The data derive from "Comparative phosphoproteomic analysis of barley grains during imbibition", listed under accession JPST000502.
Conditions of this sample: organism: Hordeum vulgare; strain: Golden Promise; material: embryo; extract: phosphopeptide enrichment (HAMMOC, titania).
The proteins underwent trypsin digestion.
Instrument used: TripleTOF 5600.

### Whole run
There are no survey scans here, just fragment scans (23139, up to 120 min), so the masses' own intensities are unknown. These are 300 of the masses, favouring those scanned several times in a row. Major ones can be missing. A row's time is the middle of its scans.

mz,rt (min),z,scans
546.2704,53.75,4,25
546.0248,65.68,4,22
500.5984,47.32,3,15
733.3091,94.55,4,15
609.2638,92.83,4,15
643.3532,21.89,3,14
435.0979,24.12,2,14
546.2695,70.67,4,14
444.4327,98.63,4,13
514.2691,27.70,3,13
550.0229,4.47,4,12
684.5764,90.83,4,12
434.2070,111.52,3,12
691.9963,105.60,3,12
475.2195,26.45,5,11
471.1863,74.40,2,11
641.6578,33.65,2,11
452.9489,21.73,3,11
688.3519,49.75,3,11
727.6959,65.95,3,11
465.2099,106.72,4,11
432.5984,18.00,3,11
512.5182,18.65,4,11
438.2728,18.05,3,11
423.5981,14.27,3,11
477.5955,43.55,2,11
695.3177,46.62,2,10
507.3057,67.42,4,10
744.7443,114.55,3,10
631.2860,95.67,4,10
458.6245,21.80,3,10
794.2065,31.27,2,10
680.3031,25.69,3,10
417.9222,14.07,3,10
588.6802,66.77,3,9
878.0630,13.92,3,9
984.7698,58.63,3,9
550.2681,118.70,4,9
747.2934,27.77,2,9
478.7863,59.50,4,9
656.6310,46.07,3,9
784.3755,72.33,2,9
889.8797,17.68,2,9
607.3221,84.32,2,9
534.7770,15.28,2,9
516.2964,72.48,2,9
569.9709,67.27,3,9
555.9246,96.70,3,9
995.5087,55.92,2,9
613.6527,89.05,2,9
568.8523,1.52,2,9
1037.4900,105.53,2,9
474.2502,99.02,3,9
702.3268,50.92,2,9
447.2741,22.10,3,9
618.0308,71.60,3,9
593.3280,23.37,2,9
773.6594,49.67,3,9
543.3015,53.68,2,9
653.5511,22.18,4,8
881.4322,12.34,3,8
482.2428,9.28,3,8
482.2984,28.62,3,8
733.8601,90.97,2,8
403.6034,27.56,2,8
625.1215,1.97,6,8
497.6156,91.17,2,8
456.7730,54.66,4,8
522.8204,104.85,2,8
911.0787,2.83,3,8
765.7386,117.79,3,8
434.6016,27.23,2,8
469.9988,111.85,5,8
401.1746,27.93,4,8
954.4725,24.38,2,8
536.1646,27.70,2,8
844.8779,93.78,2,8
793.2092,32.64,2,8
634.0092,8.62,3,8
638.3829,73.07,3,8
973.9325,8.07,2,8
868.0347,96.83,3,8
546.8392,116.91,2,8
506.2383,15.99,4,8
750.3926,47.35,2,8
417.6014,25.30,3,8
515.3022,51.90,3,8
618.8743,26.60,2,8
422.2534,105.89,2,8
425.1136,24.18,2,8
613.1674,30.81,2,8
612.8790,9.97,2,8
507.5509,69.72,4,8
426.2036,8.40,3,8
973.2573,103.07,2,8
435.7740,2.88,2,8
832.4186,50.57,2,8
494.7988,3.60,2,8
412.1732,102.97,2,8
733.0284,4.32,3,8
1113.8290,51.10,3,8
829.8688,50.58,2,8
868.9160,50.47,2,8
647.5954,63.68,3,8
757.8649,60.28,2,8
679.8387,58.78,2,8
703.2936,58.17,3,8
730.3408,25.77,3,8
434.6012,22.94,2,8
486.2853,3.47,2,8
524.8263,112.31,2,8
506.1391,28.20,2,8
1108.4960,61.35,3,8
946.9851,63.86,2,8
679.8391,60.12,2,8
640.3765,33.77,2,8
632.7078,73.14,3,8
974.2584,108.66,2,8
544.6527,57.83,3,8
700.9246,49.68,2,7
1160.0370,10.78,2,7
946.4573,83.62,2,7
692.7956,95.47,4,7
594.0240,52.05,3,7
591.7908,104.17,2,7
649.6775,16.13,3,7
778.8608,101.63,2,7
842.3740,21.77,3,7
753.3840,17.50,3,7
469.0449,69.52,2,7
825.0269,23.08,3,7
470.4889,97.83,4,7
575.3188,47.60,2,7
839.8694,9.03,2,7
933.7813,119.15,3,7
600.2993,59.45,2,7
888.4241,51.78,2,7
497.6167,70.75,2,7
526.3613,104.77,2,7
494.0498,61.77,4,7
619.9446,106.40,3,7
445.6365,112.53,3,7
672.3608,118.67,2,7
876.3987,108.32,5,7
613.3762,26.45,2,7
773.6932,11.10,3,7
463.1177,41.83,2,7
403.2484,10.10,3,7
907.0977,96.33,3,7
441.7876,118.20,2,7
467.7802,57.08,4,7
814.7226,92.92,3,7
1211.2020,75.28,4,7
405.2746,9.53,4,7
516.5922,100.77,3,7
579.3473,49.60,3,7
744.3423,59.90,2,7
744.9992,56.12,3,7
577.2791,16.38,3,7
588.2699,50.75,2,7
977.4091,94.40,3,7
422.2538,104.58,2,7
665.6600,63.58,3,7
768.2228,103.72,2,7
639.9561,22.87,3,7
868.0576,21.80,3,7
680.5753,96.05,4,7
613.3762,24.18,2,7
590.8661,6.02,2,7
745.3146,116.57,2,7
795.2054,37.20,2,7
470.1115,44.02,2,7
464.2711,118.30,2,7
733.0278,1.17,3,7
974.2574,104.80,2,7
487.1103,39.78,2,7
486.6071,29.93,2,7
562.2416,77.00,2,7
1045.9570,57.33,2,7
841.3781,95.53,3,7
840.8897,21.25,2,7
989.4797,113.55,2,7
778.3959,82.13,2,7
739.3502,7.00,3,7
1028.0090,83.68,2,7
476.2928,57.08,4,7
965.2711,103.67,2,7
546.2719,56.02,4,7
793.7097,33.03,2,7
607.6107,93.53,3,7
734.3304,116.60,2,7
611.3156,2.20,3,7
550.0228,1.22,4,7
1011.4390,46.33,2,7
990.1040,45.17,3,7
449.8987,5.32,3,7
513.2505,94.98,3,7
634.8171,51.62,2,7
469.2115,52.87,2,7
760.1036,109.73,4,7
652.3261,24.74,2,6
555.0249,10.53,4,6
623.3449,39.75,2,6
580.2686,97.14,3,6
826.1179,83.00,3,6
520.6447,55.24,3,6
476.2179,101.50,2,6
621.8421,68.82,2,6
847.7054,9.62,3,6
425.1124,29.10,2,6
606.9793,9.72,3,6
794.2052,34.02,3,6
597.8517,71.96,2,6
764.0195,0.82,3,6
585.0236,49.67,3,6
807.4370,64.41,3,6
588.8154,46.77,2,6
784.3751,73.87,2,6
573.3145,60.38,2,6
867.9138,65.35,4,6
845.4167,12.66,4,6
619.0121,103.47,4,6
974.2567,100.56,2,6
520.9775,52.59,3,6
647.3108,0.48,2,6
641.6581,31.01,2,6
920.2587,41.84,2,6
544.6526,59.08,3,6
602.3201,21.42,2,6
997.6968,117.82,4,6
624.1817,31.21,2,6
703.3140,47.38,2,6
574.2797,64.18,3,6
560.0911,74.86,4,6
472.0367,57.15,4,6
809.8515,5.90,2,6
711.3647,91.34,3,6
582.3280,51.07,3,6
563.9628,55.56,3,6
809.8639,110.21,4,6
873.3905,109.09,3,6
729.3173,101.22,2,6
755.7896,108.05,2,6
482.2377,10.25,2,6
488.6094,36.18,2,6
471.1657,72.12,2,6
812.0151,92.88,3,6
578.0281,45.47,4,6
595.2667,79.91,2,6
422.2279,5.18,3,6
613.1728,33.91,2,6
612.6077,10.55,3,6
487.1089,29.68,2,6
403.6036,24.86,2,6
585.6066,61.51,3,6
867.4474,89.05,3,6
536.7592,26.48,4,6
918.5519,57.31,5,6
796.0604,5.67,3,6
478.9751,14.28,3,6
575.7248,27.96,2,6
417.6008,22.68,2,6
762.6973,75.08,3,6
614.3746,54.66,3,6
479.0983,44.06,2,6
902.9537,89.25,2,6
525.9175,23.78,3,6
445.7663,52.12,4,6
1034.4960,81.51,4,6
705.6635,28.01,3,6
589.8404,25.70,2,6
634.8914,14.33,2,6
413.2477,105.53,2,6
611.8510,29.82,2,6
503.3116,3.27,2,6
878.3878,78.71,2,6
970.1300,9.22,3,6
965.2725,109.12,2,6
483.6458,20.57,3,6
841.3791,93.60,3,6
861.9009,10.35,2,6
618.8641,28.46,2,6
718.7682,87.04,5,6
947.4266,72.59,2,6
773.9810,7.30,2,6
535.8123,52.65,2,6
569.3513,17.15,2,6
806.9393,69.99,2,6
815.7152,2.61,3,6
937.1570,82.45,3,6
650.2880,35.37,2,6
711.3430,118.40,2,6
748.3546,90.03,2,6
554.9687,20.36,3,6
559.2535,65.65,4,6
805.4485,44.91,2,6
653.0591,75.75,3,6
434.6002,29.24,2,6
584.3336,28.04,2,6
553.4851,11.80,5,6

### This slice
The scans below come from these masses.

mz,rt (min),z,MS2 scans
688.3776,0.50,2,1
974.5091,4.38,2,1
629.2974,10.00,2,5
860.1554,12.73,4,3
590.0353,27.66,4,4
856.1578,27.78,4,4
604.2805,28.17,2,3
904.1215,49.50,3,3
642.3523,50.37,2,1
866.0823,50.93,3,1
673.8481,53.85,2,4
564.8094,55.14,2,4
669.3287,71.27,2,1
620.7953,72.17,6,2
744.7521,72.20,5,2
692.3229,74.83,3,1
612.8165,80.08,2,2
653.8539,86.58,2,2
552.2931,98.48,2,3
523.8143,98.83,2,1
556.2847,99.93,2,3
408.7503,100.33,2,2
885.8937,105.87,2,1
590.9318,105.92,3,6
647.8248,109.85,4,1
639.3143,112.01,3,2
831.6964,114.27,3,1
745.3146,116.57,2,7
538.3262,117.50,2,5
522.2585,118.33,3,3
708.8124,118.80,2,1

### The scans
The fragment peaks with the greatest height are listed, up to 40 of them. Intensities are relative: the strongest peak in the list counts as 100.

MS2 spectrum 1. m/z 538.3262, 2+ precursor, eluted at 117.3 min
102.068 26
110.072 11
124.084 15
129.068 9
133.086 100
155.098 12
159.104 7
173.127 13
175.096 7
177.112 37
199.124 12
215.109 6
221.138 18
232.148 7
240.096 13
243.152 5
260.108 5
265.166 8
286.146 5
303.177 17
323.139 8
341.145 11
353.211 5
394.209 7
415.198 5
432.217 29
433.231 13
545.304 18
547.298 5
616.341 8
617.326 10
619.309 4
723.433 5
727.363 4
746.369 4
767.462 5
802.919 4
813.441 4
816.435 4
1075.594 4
Annotated peaks: nothing assigned
Possible identities: none found

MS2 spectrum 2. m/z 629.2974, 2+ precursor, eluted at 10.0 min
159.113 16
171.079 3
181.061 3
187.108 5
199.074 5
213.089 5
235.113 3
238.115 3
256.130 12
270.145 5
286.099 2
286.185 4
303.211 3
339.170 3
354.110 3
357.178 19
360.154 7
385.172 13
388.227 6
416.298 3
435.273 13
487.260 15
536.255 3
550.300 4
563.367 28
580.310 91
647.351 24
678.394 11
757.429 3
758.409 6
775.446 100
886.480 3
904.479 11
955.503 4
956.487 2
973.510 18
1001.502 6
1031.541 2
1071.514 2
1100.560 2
Annotated peaks:
  303.211 y2
  416.298 y3
  563.367 y4
  678.394 y5
  775.446 y6
  388.227 y6++
  187.108 b2
  354.110 b3
  286.185 y2-NH3
  886.480 y7-H2O
  973.510 y8-H3PO4
  487.260 y8-H3PO4++
  256.130 b3-H3PO4
  385.172 b4-H3PO4
  159.113 a2
  580.310 precursor-H3PO4++
  213.089 int. PD
  360.154 int. PDF
Possible identities: {"SVS(ph)EPDFIRK": "99%"}

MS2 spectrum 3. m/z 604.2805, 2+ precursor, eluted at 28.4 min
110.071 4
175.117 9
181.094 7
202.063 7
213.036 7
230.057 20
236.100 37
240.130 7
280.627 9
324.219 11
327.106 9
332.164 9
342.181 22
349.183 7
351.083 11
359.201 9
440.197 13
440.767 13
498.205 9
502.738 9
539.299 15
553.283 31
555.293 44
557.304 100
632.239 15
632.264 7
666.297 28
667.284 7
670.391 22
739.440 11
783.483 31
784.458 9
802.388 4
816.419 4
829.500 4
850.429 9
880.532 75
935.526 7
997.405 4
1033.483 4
Annotated peaks:
  175.117 y1
  359.201 y3
  557.304 y5
  670.391 y6
  783.483 y7
  880.532 y8
  440.767 y8++
  342.181 y3-NH3
  539.299 y5-H2O
  230.057 b2-H3PO4
  327.106 b3-H3PO4
  440.197 b4-H3PO4
  553.283 b5-H3PO4
  555.293 precursor-H3PO4++
Possible identities: {"S(ph)C(cam)PLLPTPSR": "99%"}

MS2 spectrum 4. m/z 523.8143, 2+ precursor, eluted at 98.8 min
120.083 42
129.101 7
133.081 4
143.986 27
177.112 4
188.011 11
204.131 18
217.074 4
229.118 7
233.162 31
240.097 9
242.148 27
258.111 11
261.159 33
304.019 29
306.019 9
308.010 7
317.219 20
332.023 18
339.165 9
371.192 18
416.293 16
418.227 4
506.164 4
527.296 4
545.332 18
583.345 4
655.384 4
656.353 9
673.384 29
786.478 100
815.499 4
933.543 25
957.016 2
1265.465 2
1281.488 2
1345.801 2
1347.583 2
Annotated peaks:
  204.131 y2
  317.219 y3
  416.293 y4
  545.332 y5
  673.384 y6
  786.478 y7
  933.543 y8
  261.159 b2
  129.101 y1-H2O
  655.384 y6-H2O
  656.353 y6-NH3
  233.162 a2
  229.118 int. EV
  240.097 int. QE-H2O
  258.111 int. QE
  371.192 int. LQE
  120.083 immonium F
Possible identities: {"LFLQEVLGK": "99%"}

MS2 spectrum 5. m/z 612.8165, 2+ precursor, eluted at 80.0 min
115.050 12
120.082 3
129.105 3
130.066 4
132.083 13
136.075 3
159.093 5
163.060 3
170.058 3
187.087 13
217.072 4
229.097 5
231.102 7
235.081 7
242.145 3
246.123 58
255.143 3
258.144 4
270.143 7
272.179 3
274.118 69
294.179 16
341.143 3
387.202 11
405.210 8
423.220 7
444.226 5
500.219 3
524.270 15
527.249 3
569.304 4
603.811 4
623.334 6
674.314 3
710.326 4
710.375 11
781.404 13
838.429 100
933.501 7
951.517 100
Annotated peaks:
  294.179 y2
  423.220 y3
  524.270 y4
  623.334 y5
  710.375 y6
  781.404 y7
  838.429 y8
  951.517 y9
  569.304 y10++
  274.118 b2
  387.202 b3
  444.226 b4
  405.210 y3-H2O
  933.501 y9-H2O
  246.123 a2
  603.811 precursor-H2O++
  258.144 int. ASV
  120.082 immonium F
  159.093 immonium W
Possible identities: {"SWLGASVTEFK": "99%"}

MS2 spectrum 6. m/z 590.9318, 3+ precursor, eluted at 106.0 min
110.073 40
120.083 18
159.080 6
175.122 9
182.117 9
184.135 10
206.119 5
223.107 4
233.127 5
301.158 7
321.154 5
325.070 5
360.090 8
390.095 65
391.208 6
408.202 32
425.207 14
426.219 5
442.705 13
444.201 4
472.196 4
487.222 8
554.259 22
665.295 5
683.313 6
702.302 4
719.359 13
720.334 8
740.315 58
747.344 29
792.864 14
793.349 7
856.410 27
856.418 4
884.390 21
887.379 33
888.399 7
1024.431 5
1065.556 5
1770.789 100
Annotated peaks:
  175.122 y1
  425.207 y3
  554.259 y4
  683.313 y5
  740.315 y6
  887.379 y7
  444.201 y7++
  1024.431 y8
  792.864 y13++
  487.222 b5
  747.344 b7
  884.390 b8
  442.705 b8++
  321.154 y2-NH3
  665.295 y5-H2O
  856.410 a8
  1770.789 precursor
  110.073 immonium H
  120.083 immonium F
Possible identities: {"GESGRPYHFGEESYR": "99%"}

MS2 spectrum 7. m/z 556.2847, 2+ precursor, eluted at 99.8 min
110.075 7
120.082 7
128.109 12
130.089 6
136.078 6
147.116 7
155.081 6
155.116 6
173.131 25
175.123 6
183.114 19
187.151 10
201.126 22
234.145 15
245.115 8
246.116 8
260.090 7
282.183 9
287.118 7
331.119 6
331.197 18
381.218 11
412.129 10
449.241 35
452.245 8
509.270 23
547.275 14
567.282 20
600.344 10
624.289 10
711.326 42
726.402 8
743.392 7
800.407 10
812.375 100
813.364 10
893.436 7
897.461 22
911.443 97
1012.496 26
Annotated peaks:
  147.116 y1
  234.145 y2
  381.218 y3
  452.245 y4
  509.270 y5
  624.289 y6
  711.326 y7
  812.375 y8
  911.443 y9
  1012.496 y10
  201.126 b2
  130.089 y1-NH3
  893.436 y9-H2O
  183.114 b2-H2O
  282.183 b3-H2O
  173.131 a2
  547.275 precursor-H2O++
  120.082 immonium F
Possible identities: {"VTVTSDGAFSK": "99%"}

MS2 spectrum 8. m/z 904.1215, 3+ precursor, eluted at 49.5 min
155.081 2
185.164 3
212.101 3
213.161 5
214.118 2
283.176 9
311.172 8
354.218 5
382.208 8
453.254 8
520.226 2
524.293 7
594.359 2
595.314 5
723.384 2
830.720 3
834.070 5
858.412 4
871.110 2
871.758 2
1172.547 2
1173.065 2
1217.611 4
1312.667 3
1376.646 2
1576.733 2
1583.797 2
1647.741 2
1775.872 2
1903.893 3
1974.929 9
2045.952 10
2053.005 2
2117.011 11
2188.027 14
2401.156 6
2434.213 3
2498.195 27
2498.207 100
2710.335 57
Annotated peaks:
  520.226 y4
  858.412 y8
  1376.646 y12
  1576.733 y14
  1647.741 y15
  1903.893 y17
  1974.929 y18
  2045.952 y19
  2117.011 y20
  2188.027 y21
  1172.547 y23++
  2401.156 y24
  2498.195 y25
  213.161 b2
  594.359 b7
  2053.005 y20-CH4SO
  185.164 a2
  2710.335 precursor
  212.101 int. PGG
  214.118 int. GGV
  311.172 int. PGGV
  382.208 int. PGGVA
Possible identities: {"VIPGGVAAAAQQAAETNM(ox)RPGLAEEDK": "99%"}

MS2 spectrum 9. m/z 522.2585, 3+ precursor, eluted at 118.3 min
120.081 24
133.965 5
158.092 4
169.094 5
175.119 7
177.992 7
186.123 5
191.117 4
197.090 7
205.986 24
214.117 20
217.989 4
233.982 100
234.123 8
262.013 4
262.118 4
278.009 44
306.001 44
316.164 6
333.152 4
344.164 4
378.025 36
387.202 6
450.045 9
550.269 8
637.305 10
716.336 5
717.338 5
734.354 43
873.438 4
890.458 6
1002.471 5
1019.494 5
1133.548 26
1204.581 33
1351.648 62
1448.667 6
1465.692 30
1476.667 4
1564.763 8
Annotated peaks:
  175.119 y1
  550.269 y6
  637.305 y7
  734.354 y8
  890.458 y9
  1019.494 y10
  1133.548 y11
  1204.581 y12
  1351.648 y13
  1465.692 y14
  214.117 b2
  158.092 y1-NH3
  717.338 y8-NH3
  873.438 y9-NH3
  1002.471 y10-NH3
  1448.667 y14-NH3
  197.090 b2-NH3
  344.164 b3-NH3
  186.123 a2
  1564.763 precursor
  234.123 int. NF-CO
  262.118 int. NF
  120.081 immonium F
Possible identities: {"VNFANERPSGGGGFR": "99%"}

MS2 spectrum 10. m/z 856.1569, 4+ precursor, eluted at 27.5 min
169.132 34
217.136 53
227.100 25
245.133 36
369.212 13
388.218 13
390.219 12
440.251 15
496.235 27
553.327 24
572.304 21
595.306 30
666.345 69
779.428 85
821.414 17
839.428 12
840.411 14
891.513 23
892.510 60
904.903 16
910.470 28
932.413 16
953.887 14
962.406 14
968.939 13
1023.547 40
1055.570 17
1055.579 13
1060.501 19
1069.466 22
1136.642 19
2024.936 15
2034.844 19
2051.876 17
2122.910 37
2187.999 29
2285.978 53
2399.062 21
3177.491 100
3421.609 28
Annotated peaks:
  962.406 y16++
  2051.876 y17
  2122.910 y18
  2285.978 y19
  2399.062 y20
  3177.491 y28
  245.133 b2
  839.428 b8
  910.470 b9
  1023.547 b10
  1136.642 b11
  572.304 y6-H3PO4
  932.413 y9-H3PO4
  1069.466 y10-H3PO4
  953.887 y16-NH3++
  2034.844 y17-NH3
  2024.936 y18-H3PO4
  2187.999 y19-H3PO4
  217.136 a2
  3421.609 precursor
  369.212 int. PTAV
  440.251 int. PTAVA
  595.306 int. PEPTAV
Possible identities: {"LMPEPTAVALLYAQQQQQLMHDNMGS(ph)GIEK": "90%"}

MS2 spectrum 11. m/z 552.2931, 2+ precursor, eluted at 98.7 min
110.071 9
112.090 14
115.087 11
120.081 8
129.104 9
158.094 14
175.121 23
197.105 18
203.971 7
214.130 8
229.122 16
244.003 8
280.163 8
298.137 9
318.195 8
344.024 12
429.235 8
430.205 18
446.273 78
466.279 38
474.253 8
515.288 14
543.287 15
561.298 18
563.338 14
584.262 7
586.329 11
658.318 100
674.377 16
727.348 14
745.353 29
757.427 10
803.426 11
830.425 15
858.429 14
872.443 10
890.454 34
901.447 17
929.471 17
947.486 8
Annotated peaks:
  175.121 y1
  446.273 y4
  561.298 y5
  674.377 y6
  803.426 y7
  890.454 y8
  214.130 b2
  430.205 b4
  543.287 b5
  658.318 b6
  745.353 b7
  858.429 b8
  929.471 b9
  158.094 y1-NH3
  872.443 y8-H2O
  197.105 b2-NH3
  727.348 b7-H2O
  429.235 int. LDSL
Possible identities: {"GRSELDSLAR": "99%"}

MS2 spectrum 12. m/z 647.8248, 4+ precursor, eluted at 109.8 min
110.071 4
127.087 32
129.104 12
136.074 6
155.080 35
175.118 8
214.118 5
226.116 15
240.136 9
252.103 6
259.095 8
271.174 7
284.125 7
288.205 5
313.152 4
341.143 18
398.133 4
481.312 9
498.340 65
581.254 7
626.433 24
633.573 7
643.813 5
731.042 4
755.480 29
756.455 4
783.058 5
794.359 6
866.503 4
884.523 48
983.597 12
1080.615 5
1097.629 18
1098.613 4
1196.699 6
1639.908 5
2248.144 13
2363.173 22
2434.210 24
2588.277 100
Annotated peaks:
  175.118 y1
  288.205 y2
  498.340 y4
  626.433 y5
  755.480 y6
  884.523 y7
  983.597 y8
  1097.629 y9
  1196.699 y10
  1639.908 y14
  731.042 y20+++
  2248.144 y21
  2363.173 y22
  2434.210 y23
  155.080 b2
  226.116 b3
  341.143 b4
  271.174 y2-NH3
  481.312 y4-NH3
  866.503 y7-H2O
  1080.615 y9-NH3
  127.087 a2
  313.152 a4
  2588.277 precursor
  214.118 int. VN
  284.125 int. PAD
  110.071 immonium H
Possible identities: {"GPADGGNEGGHGKEEVNVEEKPLLR": "99%"}

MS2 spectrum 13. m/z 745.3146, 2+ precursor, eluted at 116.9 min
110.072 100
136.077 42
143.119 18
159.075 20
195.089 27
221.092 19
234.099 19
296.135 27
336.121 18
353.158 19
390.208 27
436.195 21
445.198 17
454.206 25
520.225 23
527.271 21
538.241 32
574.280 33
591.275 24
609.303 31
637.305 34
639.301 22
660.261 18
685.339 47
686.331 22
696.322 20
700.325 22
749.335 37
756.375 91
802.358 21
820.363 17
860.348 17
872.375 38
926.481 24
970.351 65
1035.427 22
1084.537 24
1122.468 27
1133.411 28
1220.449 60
Annotated peaks:
  574.280 y6
  970.351 y10
  1133.411 y11
  1220.449 y12
  660.261 y13++
  749.335 b8
  700.325 y8-H3PO4
  872.375 y10-H3PO4
  1035.427 y11-H3PO4
  1122.468 y12-H3PO4
  143.119 a2
  696.322 precursor-H3PO4++
  336.121 int. YGD
  136.077 immonium Y
Possible identities: {"GLVSYGDGS(ph)PDSAGK": "98%"}

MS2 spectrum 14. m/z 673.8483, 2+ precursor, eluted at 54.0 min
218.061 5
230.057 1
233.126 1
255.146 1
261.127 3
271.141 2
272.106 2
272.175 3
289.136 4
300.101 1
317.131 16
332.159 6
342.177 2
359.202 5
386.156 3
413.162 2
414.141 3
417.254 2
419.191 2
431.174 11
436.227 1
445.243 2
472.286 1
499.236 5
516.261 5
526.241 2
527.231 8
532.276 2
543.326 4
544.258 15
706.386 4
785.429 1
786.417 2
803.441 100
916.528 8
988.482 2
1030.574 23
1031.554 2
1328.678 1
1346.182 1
Annotated peaks:
  272.175 y2
  359.202 y3
  472.286 y4
  543.326 y5
  706.386 y6
  803.441 y7
  916.528 y8
  1030.574 y9
  218.061 b2
  317.131 b3
  431.174 b4
  544.258 b5
  988.482 b9
  255.146 y2-NH3
  342.177 y3-NH3
  785.429 y7-H2O
  786.417 y7-NH3
  413.162 b4-H2O
  414.141 b4-NH3
  526.241 b5-H2O
  527.231 b5-NH3
  289.136 a3
  516.261 a5
  271.141 int. GVN
  332.159 int. PYA
  445.243 int. IPYA
  532.276 int. PYAIS
Possible identities: {"C(cam)GVNIPYAISPR": "99%"}

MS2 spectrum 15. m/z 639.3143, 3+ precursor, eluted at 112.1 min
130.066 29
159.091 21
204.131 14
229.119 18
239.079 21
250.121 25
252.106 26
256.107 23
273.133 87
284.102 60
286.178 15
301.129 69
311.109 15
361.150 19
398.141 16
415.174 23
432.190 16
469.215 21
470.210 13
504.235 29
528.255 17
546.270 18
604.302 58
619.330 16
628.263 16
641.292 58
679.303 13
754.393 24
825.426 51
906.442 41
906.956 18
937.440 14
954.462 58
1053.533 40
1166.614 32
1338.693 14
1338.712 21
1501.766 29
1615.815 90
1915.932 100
Annotated peaks:
  204.131 y2
  504.235 y5
  641.292 y6
  754.393 y7
  825.426 y8
  954.462 y9
  1053.533 y10
  1166.614 y11
  619.330 y12++
  1338.693 y13
  1501.766 y14
  1615.815 y15
  301.129 b2
  415.174 b3
  937.440 y9-NH3
  469.215 y9-NH3++
  284.102 b2-NH3
  398.141 b3-NH3
  273.133 a2
  1915.932 precursor
  229.119 int. VE
  286.178 int. TAL
  159.091 immonium W
Possible identities: {"NWNYTALVEAIHNGEGK": "99%"}

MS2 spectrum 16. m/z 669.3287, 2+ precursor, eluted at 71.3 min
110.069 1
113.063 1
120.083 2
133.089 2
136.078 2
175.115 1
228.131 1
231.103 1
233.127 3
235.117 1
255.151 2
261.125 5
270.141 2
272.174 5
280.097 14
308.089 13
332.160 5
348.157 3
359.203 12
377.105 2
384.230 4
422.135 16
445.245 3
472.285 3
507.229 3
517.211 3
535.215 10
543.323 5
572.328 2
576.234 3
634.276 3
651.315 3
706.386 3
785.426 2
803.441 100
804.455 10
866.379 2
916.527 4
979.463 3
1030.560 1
Against scan 14, the neutral mass is about 9.04 Da lighter. The peaks in common include scan 14's y2, y3, y4, y5, y6, y7, y8 and y9. Shifted by that mass: that scan's b3 to 308.089, b4 to 422.135, b5 to 535.215, b9 to 979.463.
Annotated peaks:
  272.174 y2
  359.203 y3
  472.285 y4
  543.323 y5
  706.386 y6
  803.441 y7
  916.527 y8
  1030.560 y9
  308.089 b3
  422.135 b4
  535.215 b5
  866.379 b8
  979.463 b9
  785.426 y7-H2O
  517.211 b5-H2O
  280.097 a3
  233.127 int. PY-CO
  261.125 int. PY
  332.160 int. PYA
  445.245 int. IPYA
  136.078 immonium Y
Possible identities: {"C(triox)GVNIPYAISPR": "85%"}

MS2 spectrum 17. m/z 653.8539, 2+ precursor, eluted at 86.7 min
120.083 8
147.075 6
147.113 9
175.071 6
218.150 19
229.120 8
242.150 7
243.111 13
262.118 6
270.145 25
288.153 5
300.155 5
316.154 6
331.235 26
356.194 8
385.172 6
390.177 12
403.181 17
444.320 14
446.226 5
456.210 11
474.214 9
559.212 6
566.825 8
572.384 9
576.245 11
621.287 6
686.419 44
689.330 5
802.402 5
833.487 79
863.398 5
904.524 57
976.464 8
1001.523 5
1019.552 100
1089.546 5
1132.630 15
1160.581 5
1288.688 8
Annotated peaks:
  147.113 y1
  218.150 y2
  331.235 y3
  444.320 y4
  572.384 y5
  686.419 y6
  833.487 y7
  904.524 y8
  1019.552 y9
  1132.630 y10
  566.825 y10++
  175.071 b2
  288.153 b3
  403.181 b4
  474.214 b5
  621.287 b6
  863.398 b8
  976.464 b9
  1089.546 b10
  1160.581 b11
  1001.523 y9-H2O
  270.145 b3-H2O
  385.172 b4-H2O
  456.210 b5-H2O
  147.075 a2
  446.226 a5
  229.120 int. LD
  242.150 int. QI
  262.118 int. FN
  300.155 int. LDA
  356.194 int. NQI
  390.177 int. FNQ
  120.083 immonium F
Possible identities: {"SSLDAFNQILAK": "99%"}

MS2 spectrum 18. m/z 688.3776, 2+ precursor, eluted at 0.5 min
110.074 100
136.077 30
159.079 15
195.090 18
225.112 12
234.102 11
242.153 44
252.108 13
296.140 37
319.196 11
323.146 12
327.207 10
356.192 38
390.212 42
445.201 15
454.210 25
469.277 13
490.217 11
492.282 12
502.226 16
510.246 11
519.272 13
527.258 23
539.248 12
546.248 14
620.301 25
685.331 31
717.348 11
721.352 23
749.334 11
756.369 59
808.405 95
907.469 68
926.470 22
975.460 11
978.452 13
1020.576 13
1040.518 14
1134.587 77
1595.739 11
Annotated peaks:
  319.196 y3
  519.272 y5
  808.405 y8
  907.469 y9
  1020.576 y10
  1134.587 y11
  242.153 b2
  356.192 b3
  469.277 b4
  1040.518 b10-NH3
Possible identities: {"LQNLVSTTAETAK": "99%"}

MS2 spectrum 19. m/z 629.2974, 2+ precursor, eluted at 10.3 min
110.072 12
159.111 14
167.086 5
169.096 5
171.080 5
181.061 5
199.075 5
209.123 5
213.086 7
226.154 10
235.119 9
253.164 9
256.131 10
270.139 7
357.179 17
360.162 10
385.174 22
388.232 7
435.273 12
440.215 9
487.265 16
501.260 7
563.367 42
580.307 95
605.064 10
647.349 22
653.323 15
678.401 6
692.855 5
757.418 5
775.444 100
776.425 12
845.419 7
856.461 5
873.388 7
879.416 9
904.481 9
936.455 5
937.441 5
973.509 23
The same precursor as scan 2 and at about the same time. The peaks in common include that scan's y4, y5, y6 and y6++.
Annotated peaks:
  563.367 y4
  678.401 y5
  775.444 y6
  388.232 y6++
  904.481 y7
  973.509 y8-H3PO4
  487.265 y8-H3PO4++
  169.096 b2-H2O
  256.131 b3-H3PO4
  385.174 b4-H3PO4
  159.111 a2
  580.307 precursor-H3PO4++
  213.086 int. PD
Possible identities: {"SVS(ph)EPDFIRK": "85%", "S(ph)VSEPDFIRK": "10%"}

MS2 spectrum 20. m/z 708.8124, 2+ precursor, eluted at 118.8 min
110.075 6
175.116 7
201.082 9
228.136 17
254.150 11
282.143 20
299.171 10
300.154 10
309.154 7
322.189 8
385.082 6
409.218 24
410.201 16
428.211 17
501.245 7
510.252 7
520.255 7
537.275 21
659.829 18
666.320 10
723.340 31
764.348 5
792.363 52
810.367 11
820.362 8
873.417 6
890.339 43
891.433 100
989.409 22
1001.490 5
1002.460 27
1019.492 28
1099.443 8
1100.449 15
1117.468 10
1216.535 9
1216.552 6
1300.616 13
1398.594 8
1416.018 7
Annotated peaks:
  175.116 y1
  322.189 y2
  409.218 y3
  537.275 y4
  666.320 y5
  723.340 y6
  890.339 y7
  989.409 y8
  1117.468 y9
  1216.535 y10
  300.154 b3
  428.211 b4
  520.255 y4-NH3
  792.363 y7-H3PO4
  891.433 y8-H3PO4
  1019.492 y9-H3PO4
  1099.443 y9-H2O
  1100.449 y9-NH3
  282.143 b3-H2O
  410.201 b4-H2O
  510.252 b5-NH3
  659.829 precursor-H3PO4++
  299.171 int. AVQ
Possible identities: {"EAVQVS(ph)GEQSFR": "99%"}

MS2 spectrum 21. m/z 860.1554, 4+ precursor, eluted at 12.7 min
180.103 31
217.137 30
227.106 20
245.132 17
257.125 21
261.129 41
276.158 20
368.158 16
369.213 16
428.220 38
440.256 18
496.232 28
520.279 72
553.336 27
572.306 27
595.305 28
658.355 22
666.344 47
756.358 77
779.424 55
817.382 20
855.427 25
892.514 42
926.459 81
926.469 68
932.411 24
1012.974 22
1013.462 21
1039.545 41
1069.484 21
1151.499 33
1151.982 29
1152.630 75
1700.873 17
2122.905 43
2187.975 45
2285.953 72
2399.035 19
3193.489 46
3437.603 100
Against scan 10, this peptide measures about 15.99 Da heavier. Recurring here: scan 10's y18, y19 and y20. Moved by the same mass: scan 10's b2 to 261.129, b8 to 855.427, b9 to 926.469, b10 to 1039.545, b11 to 1152.630.
Annotated peaks:
  276.158 y2
  2122.905 y18
  2285.953 y19
  2399.035 y20
  261.129 b2
  756.358 b7
  855.427 b8
  926.469 b9
  1039.545 b10
  1152.630 b11
  572.306 y6-H3PO4
  817.382 y8-H3PO4
  932.411 y9-H3PO4
  1069.484 y10-H3PO4
  1012.974 y18-H3PO4++
  2187.975 y19-H3PO4
  520.279 b5-CH4SO
  3193.489 b29-H3PO4
  3437.603 precursor
  217.137 int. LM-CO
  245.132 int. LM
  257.125 int. QQ
  369.213 int. PTAV
  553.336 int. PTAVAL
  595.305 int. PEPTAV
Possible identities: {"LM(ox)PEPTAVALLYAQQQQQLMHDNMGS(ph)GIEK": "90%"}

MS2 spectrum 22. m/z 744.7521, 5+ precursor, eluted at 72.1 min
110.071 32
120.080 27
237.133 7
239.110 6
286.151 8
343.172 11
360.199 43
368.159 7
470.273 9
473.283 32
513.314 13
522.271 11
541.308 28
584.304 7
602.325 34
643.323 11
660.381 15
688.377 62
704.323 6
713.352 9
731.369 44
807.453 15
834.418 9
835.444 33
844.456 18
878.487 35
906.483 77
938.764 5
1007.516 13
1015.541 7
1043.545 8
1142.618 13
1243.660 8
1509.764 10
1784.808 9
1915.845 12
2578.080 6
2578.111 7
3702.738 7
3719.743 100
Annotated peaks:
  360.199 y4
  473.283 y5
  602.325 y6
  731.369 y7
  844.456 y8
  1007.516 y9
  286.151 y3-NH3
  343.172 y4-NH3
  713.352 y7-H2O
  3719.743 precursor
  368.159 int. THE
  470.273 int. REIA
  110.071 immonium H
  120.080 immonium F
Possible identities: {"TTDDGKREIAAFFAHVTHETGHMC(cam)YIEEIGGAR": "60%"}

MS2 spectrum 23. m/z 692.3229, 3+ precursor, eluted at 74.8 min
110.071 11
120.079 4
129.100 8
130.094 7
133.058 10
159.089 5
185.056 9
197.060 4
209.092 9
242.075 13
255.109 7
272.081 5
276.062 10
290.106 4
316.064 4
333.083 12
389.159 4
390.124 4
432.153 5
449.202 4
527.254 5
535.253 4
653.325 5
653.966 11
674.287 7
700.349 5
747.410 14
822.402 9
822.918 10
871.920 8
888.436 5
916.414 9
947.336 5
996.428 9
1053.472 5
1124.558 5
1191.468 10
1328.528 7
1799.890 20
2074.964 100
Annotated peaks:
  747.410 y7
  822.402 y14++
  871.920 y15++
  1799.890 y16
  276.062 b2
  333.083 b3
  432.153 b4
  947.336 b8
  1191.468 b10
  1328.528 b11
  129.100 y1-H2O
  110.071 immonium H
Possible identities: {"DC(cam)GVEDDRLMHVISDSVK": "90%"}

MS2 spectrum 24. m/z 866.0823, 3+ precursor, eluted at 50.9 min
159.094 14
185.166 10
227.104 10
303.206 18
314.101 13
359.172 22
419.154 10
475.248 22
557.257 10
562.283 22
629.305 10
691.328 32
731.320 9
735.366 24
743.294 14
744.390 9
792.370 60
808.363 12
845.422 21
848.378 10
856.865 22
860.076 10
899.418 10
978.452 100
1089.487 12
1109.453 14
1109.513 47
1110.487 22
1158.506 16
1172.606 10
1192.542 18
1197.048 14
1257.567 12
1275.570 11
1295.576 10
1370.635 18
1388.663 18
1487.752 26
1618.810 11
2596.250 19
Annotated peaks:
  303.206 y3
  475.248 y5
  562.283 y6
  691.328 y7
  792.370 y8
  978.452 y9
  1109.513 y10
  1295.576 y12
  1192.542 y21++
  1172.606 b10
  1388.663 b12
  1487.752 b13
  1618.810 b14
  1370.635 b12-H2O
  185.166 a2
  860.076 precursor-H2O+++
  227.104 int. PE
  359.172 int. PFN
  731.320 int. PEFLDE
  159.094 immonium W
Possible identities: {"LVPFNPEFLDESVMWTESGDVGK": "99%"}

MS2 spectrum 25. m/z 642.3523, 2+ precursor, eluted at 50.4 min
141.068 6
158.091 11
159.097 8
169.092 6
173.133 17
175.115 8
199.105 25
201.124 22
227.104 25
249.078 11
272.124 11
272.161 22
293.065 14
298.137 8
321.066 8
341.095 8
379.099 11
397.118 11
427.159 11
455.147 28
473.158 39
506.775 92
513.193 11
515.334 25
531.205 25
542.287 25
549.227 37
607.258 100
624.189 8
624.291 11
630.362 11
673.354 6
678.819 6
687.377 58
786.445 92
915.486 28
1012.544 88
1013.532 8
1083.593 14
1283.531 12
Annotated peaks:
  175.115 y1
  515.334 y4
  630.362 y5
  687.377 y6
  786.445 y7
  915.486 y8
  1012.544 y9
  506.775 y9++
  1083.593 y10
  542.287 y10++
  201.124 b2
  272.161 b3
  158.091 y1-NH3
  227.104 int. PE
  272.124 int. VGD
Possible identities: {"SLAPEVGDVLQR": "99%"}

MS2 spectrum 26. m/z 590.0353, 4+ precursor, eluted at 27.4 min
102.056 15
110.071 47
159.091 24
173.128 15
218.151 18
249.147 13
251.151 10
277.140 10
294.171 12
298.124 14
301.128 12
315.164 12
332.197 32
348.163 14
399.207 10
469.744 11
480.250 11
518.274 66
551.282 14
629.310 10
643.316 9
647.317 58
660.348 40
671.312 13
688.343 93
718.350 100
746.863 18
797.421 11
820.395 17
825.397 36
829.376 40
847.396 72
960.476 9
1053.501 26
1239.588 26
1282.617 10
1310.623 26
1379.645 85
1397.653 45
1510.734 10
Annotated peaks:
  218.151 y2
  332.197 y3
  518.274 y4
  647.317 y5
  718.350 y6
  847.396 y7
  960.476 y8
  294.171 b2
  480.250 b3
  551.282 b4
  688.343 b5
  825.397 b6
  469.744 b7++
  1053.501 b8
  1239.588 b10
  1310.623 b11
  1397.653 b12
  1510.734 b13
  820.395 b14++
  315.164 y3-NH3
  629.310 y5-H2O
  829.376 y7-H2O
  277.140 b2-NH3
  671.312 b5-NH3
  1379.645 b12-H2O
  746.863 b13-H2O++
  660.348 a5
  1282.617 a11
  251.151 int. HL
  102.056 immonium E
  110.071 immonium H
  159.091 immonium W
Possible identities: {"RHWAHHLDEGASLEAEWNAK": "99%"}

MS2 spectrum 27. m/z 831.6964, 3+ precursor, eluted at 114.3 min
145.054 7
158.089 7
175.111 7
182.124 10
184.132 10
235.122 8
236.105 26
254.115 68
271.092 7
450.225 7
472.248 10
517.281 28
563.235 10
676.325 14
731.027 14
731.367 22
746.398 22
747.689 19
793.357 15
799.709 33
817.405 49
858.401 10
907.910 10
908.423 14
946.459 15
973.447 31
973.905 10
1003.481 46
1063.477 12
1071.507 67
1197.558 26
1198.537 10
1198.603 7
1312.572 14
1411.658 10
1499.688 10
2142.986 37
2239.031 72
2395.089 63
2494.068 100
Annotated peaks:
  517.281 y5
  817.405 y9
  946.459 y10
  1003.481 y11
  1197.558 y13
  1312.572 y14
  1411.658 y15
  907.910 y19++
  973.447 y20++
  1071.507 y22++
  2239.031 y23
  254.115 b3-H3PO4
  1198.537 b12-H3PO4
Possible identities: {"SS(ph)PPVMTTNSVDGHGEAAASPSASR": "65%", "S(ph)SPPVMTTNSVDGHGEAAASPSASR": "25%"}

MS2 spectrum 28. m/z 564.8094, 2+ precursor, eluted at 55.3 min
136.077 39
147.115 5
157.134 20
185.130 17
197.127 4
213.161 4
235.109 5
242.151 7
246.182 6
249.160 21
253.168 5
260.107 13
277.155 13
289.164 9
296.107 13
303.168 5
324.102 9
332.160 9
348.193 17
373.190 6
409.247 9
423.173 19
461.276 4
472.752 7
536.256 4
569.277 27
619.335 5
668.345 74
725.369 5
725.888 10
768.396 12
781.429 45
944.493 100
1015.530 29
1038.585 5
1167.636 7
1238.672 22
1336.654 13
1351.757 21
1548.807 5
Annotated peaks:
  147.115 y1
  246.182 y2
  409.247 y3
  569.277 y4
  668.345 y5
  781.429 y6
  944.493 y7
  472.752 y7++
  1015.530 y8
  185.130 b2
  348.193 b3
  461.276 b4
  157.134 a2
  213.161 int. IV
  235.109 int. AY
  249.160 int. YI-CO
  260.107 int. VC(cam)
  277.155 int. YI
  296.107 int. C(cam)Y-CO
  324.102 int. C(cam)Y
  373.190 int. IVC(cam)
  423.173 int. VC(cam)Y
  536.256 int. YIVC(cam)
  136.077 immonium Y
Possible identities: {"LAYIVC(cam)YVK": "99%"}

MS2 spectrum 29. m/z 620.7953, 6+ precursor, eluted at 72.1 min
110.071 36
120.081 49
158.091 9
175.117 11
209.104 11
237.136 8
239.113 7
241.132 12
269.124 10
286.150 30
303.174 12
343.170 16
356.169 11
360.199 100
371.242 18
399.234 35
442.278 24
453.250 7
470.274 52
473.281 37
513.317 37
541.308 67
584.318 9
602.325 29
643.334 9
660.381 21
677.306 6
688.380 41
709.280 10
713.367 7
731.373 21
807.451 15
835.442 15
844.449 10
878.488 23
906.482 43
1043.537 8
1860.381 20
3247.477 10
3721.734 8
Annotated peaks:
  175.117 y1
  303.174 y3
  360.199 y4
  473.281 y5
  602.325 y6
  731.373 y7
  844.449 y8
  3247.477 b28
  158.091 y1-NH3
  286.150 y3-NH3
  343.170 y4-NH3
  584.318 y6-H2O
  713.367 y7-H2O
  209.104 int. AH
  237.136 int. HV
  239.113 int. TH
  356.169 int. FAH
  399.234 int. REI
  470.274 int. REIA
  110.071 immonium H
  120.081 immonium F
Possible identities: {"TTDDGKREIAAFFAHVTHETGHMC(cam)YIEEIGGAR": "60%"}

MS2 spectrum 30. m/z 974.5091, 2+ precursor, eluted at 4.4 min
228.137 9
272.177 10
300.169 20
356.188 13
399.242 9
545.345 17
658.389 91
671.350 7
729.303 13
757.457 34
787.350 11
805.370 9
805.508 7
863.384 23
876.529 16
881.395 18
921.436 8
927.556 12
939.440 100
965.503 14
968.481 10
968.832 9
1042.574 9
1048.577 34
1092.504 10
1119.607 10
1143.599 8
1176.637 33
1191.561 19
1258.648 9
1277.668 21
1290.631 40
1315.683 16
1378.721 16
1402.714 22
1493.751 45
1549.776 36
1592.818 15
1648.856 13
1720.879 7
Annotated peaks:
  545.345 y5
  805.508 y7
  876.529 y8
  1048.577 y10
  1119.607 y11
  1176.637 y12
  1277.668 y13
  1378.721 y14
  1493.751 y15
  1592.818 y16
  1720.879 y17
  228.137 b2
  356.188 b3
  939.440 b10-H2O
  965.503 precursor-H2O++
Possible identities: {"VQQVDTTGAGDAFIGSLLR": "99%"}

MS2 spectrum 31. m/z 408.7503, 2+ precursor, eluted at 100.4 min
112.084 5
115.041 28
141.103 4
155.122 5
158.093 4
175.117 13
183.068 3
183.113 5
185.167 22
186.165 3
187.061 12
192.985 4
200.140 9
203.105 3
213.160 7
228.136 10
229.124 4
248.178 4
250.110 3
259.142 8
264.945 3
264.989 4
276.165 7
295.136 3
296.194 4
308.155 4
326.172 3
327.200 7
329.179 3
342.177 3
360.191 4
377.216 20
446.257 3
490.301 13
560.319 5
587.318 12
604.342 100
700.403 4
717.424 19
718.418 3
Annotated peaks:
  175.117 y1
  276.165 y2
  377.216 y3
  490.301 y4
  604.342 y5
  717.424 y6
  213.160 b2
  327.200 b3
  158.093 y1-NH3
  259.142 y2-NH3
  360.191 y3-NH3
  587.318 y5-NH3
  700.403 y6-NH3
  185.167 a2
  200.140 int. LN-CO
  228.136 int. LN
Possible identities: {"VLNITTR": "99%"}

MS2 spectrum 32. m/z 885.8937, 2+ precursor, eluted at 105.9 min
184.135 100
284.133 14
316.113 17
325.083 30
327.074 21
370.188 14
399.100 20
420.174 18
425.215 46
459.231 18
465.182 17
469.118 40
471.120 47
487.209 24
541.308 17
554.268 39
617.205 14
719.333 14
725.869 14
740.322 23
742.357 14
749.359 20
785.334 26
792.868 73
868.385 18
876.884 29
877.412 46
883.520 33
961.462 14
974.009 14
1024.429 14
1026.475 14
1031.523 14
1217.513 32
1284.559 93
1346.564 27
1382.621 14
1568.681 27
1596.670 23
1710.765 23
Same neutral mass as scan 6, in a different charge state and at about the same time. Shared peaks include scan 6's y3, y4, y6, y8 and y13++.
Annotated peaks:
  425.215 y3
  554.268 y4
  740.322 y6
  1024.429 y8
  1284.559 y10
  749.359 y12++
  792.868 y13++
  1217.513 b11
  1346.564 b12
  1596.670 b14
  1568.681 a14
  876.884 precursor-H2O++
  316.113 int. GEE
Possible identities: {"GESGRPYHFGEESYR": "99%"}

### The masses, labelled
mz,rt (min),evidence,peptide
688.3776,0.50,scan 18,LQNLVSTTAETAK
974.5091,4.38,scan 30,VQQVDTTGAGDAFIGSLLR
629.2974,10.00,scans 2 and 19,SVS(ph)EPDFIRK
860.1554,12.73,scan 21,LM(ox)PEPTAVALLYAQQQQQLMHDNMGS(ph)GIEK
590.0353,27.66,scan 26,RHWAHHLDEGASLEAEWNAK
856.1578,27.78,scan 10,LMPEPTAVALLYAQQQQQLMHDNMGS(ph)GIEK
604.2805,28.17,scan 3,S(ph)C(cam)PLLPTPSR
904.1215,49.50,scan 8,VIPGGVAAAAQQAAETNM(ox)RPGLAEEDK
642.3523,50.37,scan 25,SLAPEVGDVLQR
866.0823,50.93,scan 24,LVPFNPEFLDESVMWTESGDVGK
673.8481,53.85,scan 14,C(cam)GVNIPYAISPR
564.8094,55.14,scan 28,LAYIVC(cam)YVK
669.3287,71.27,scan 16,C(triox)GVNIPYAISPR
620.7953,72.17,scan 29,TTDDGKREIAAFFAHVTHETGHMC(cam)YIEEIGGAR (uncertain)
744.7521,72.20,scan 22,TTDDGKREIAAFFAHVTHETGHMC(cam)YIEEIGGAR (uncertain)
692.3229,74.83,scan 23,DC(cam)GVEDDRLMHVISDSVK
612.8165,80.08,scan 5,SWLGASVTEFK
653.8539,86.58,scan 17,SSLDAFNQILAK
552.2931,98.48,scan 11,GRSELDSLAR
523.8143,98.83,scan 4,LFLQEVLGK
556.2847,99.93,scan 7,VTVTSDGAFSK
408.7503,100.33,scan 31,VLNITTR
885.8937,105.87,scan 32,GESGRPYHFGEESYR
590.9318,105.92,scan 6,GESGRPYHFGEESYR
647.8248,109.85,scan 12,GPADGGNEGGHGKEEVNVEEKPLLR
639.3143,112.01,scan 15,NWNYTALVEAIHNGEGK
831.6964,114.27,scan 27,SS(ph)PPVMTTNSVDGHGEAAASPSASR (site uncertain)
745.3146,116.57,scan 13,GLVSYGDGS(ph)PDSAGK
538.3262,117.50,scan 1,no label
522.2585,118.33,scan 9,VNFANERPSGGGGFR
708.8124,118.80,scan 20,EAVQVS(ph)GEQSFR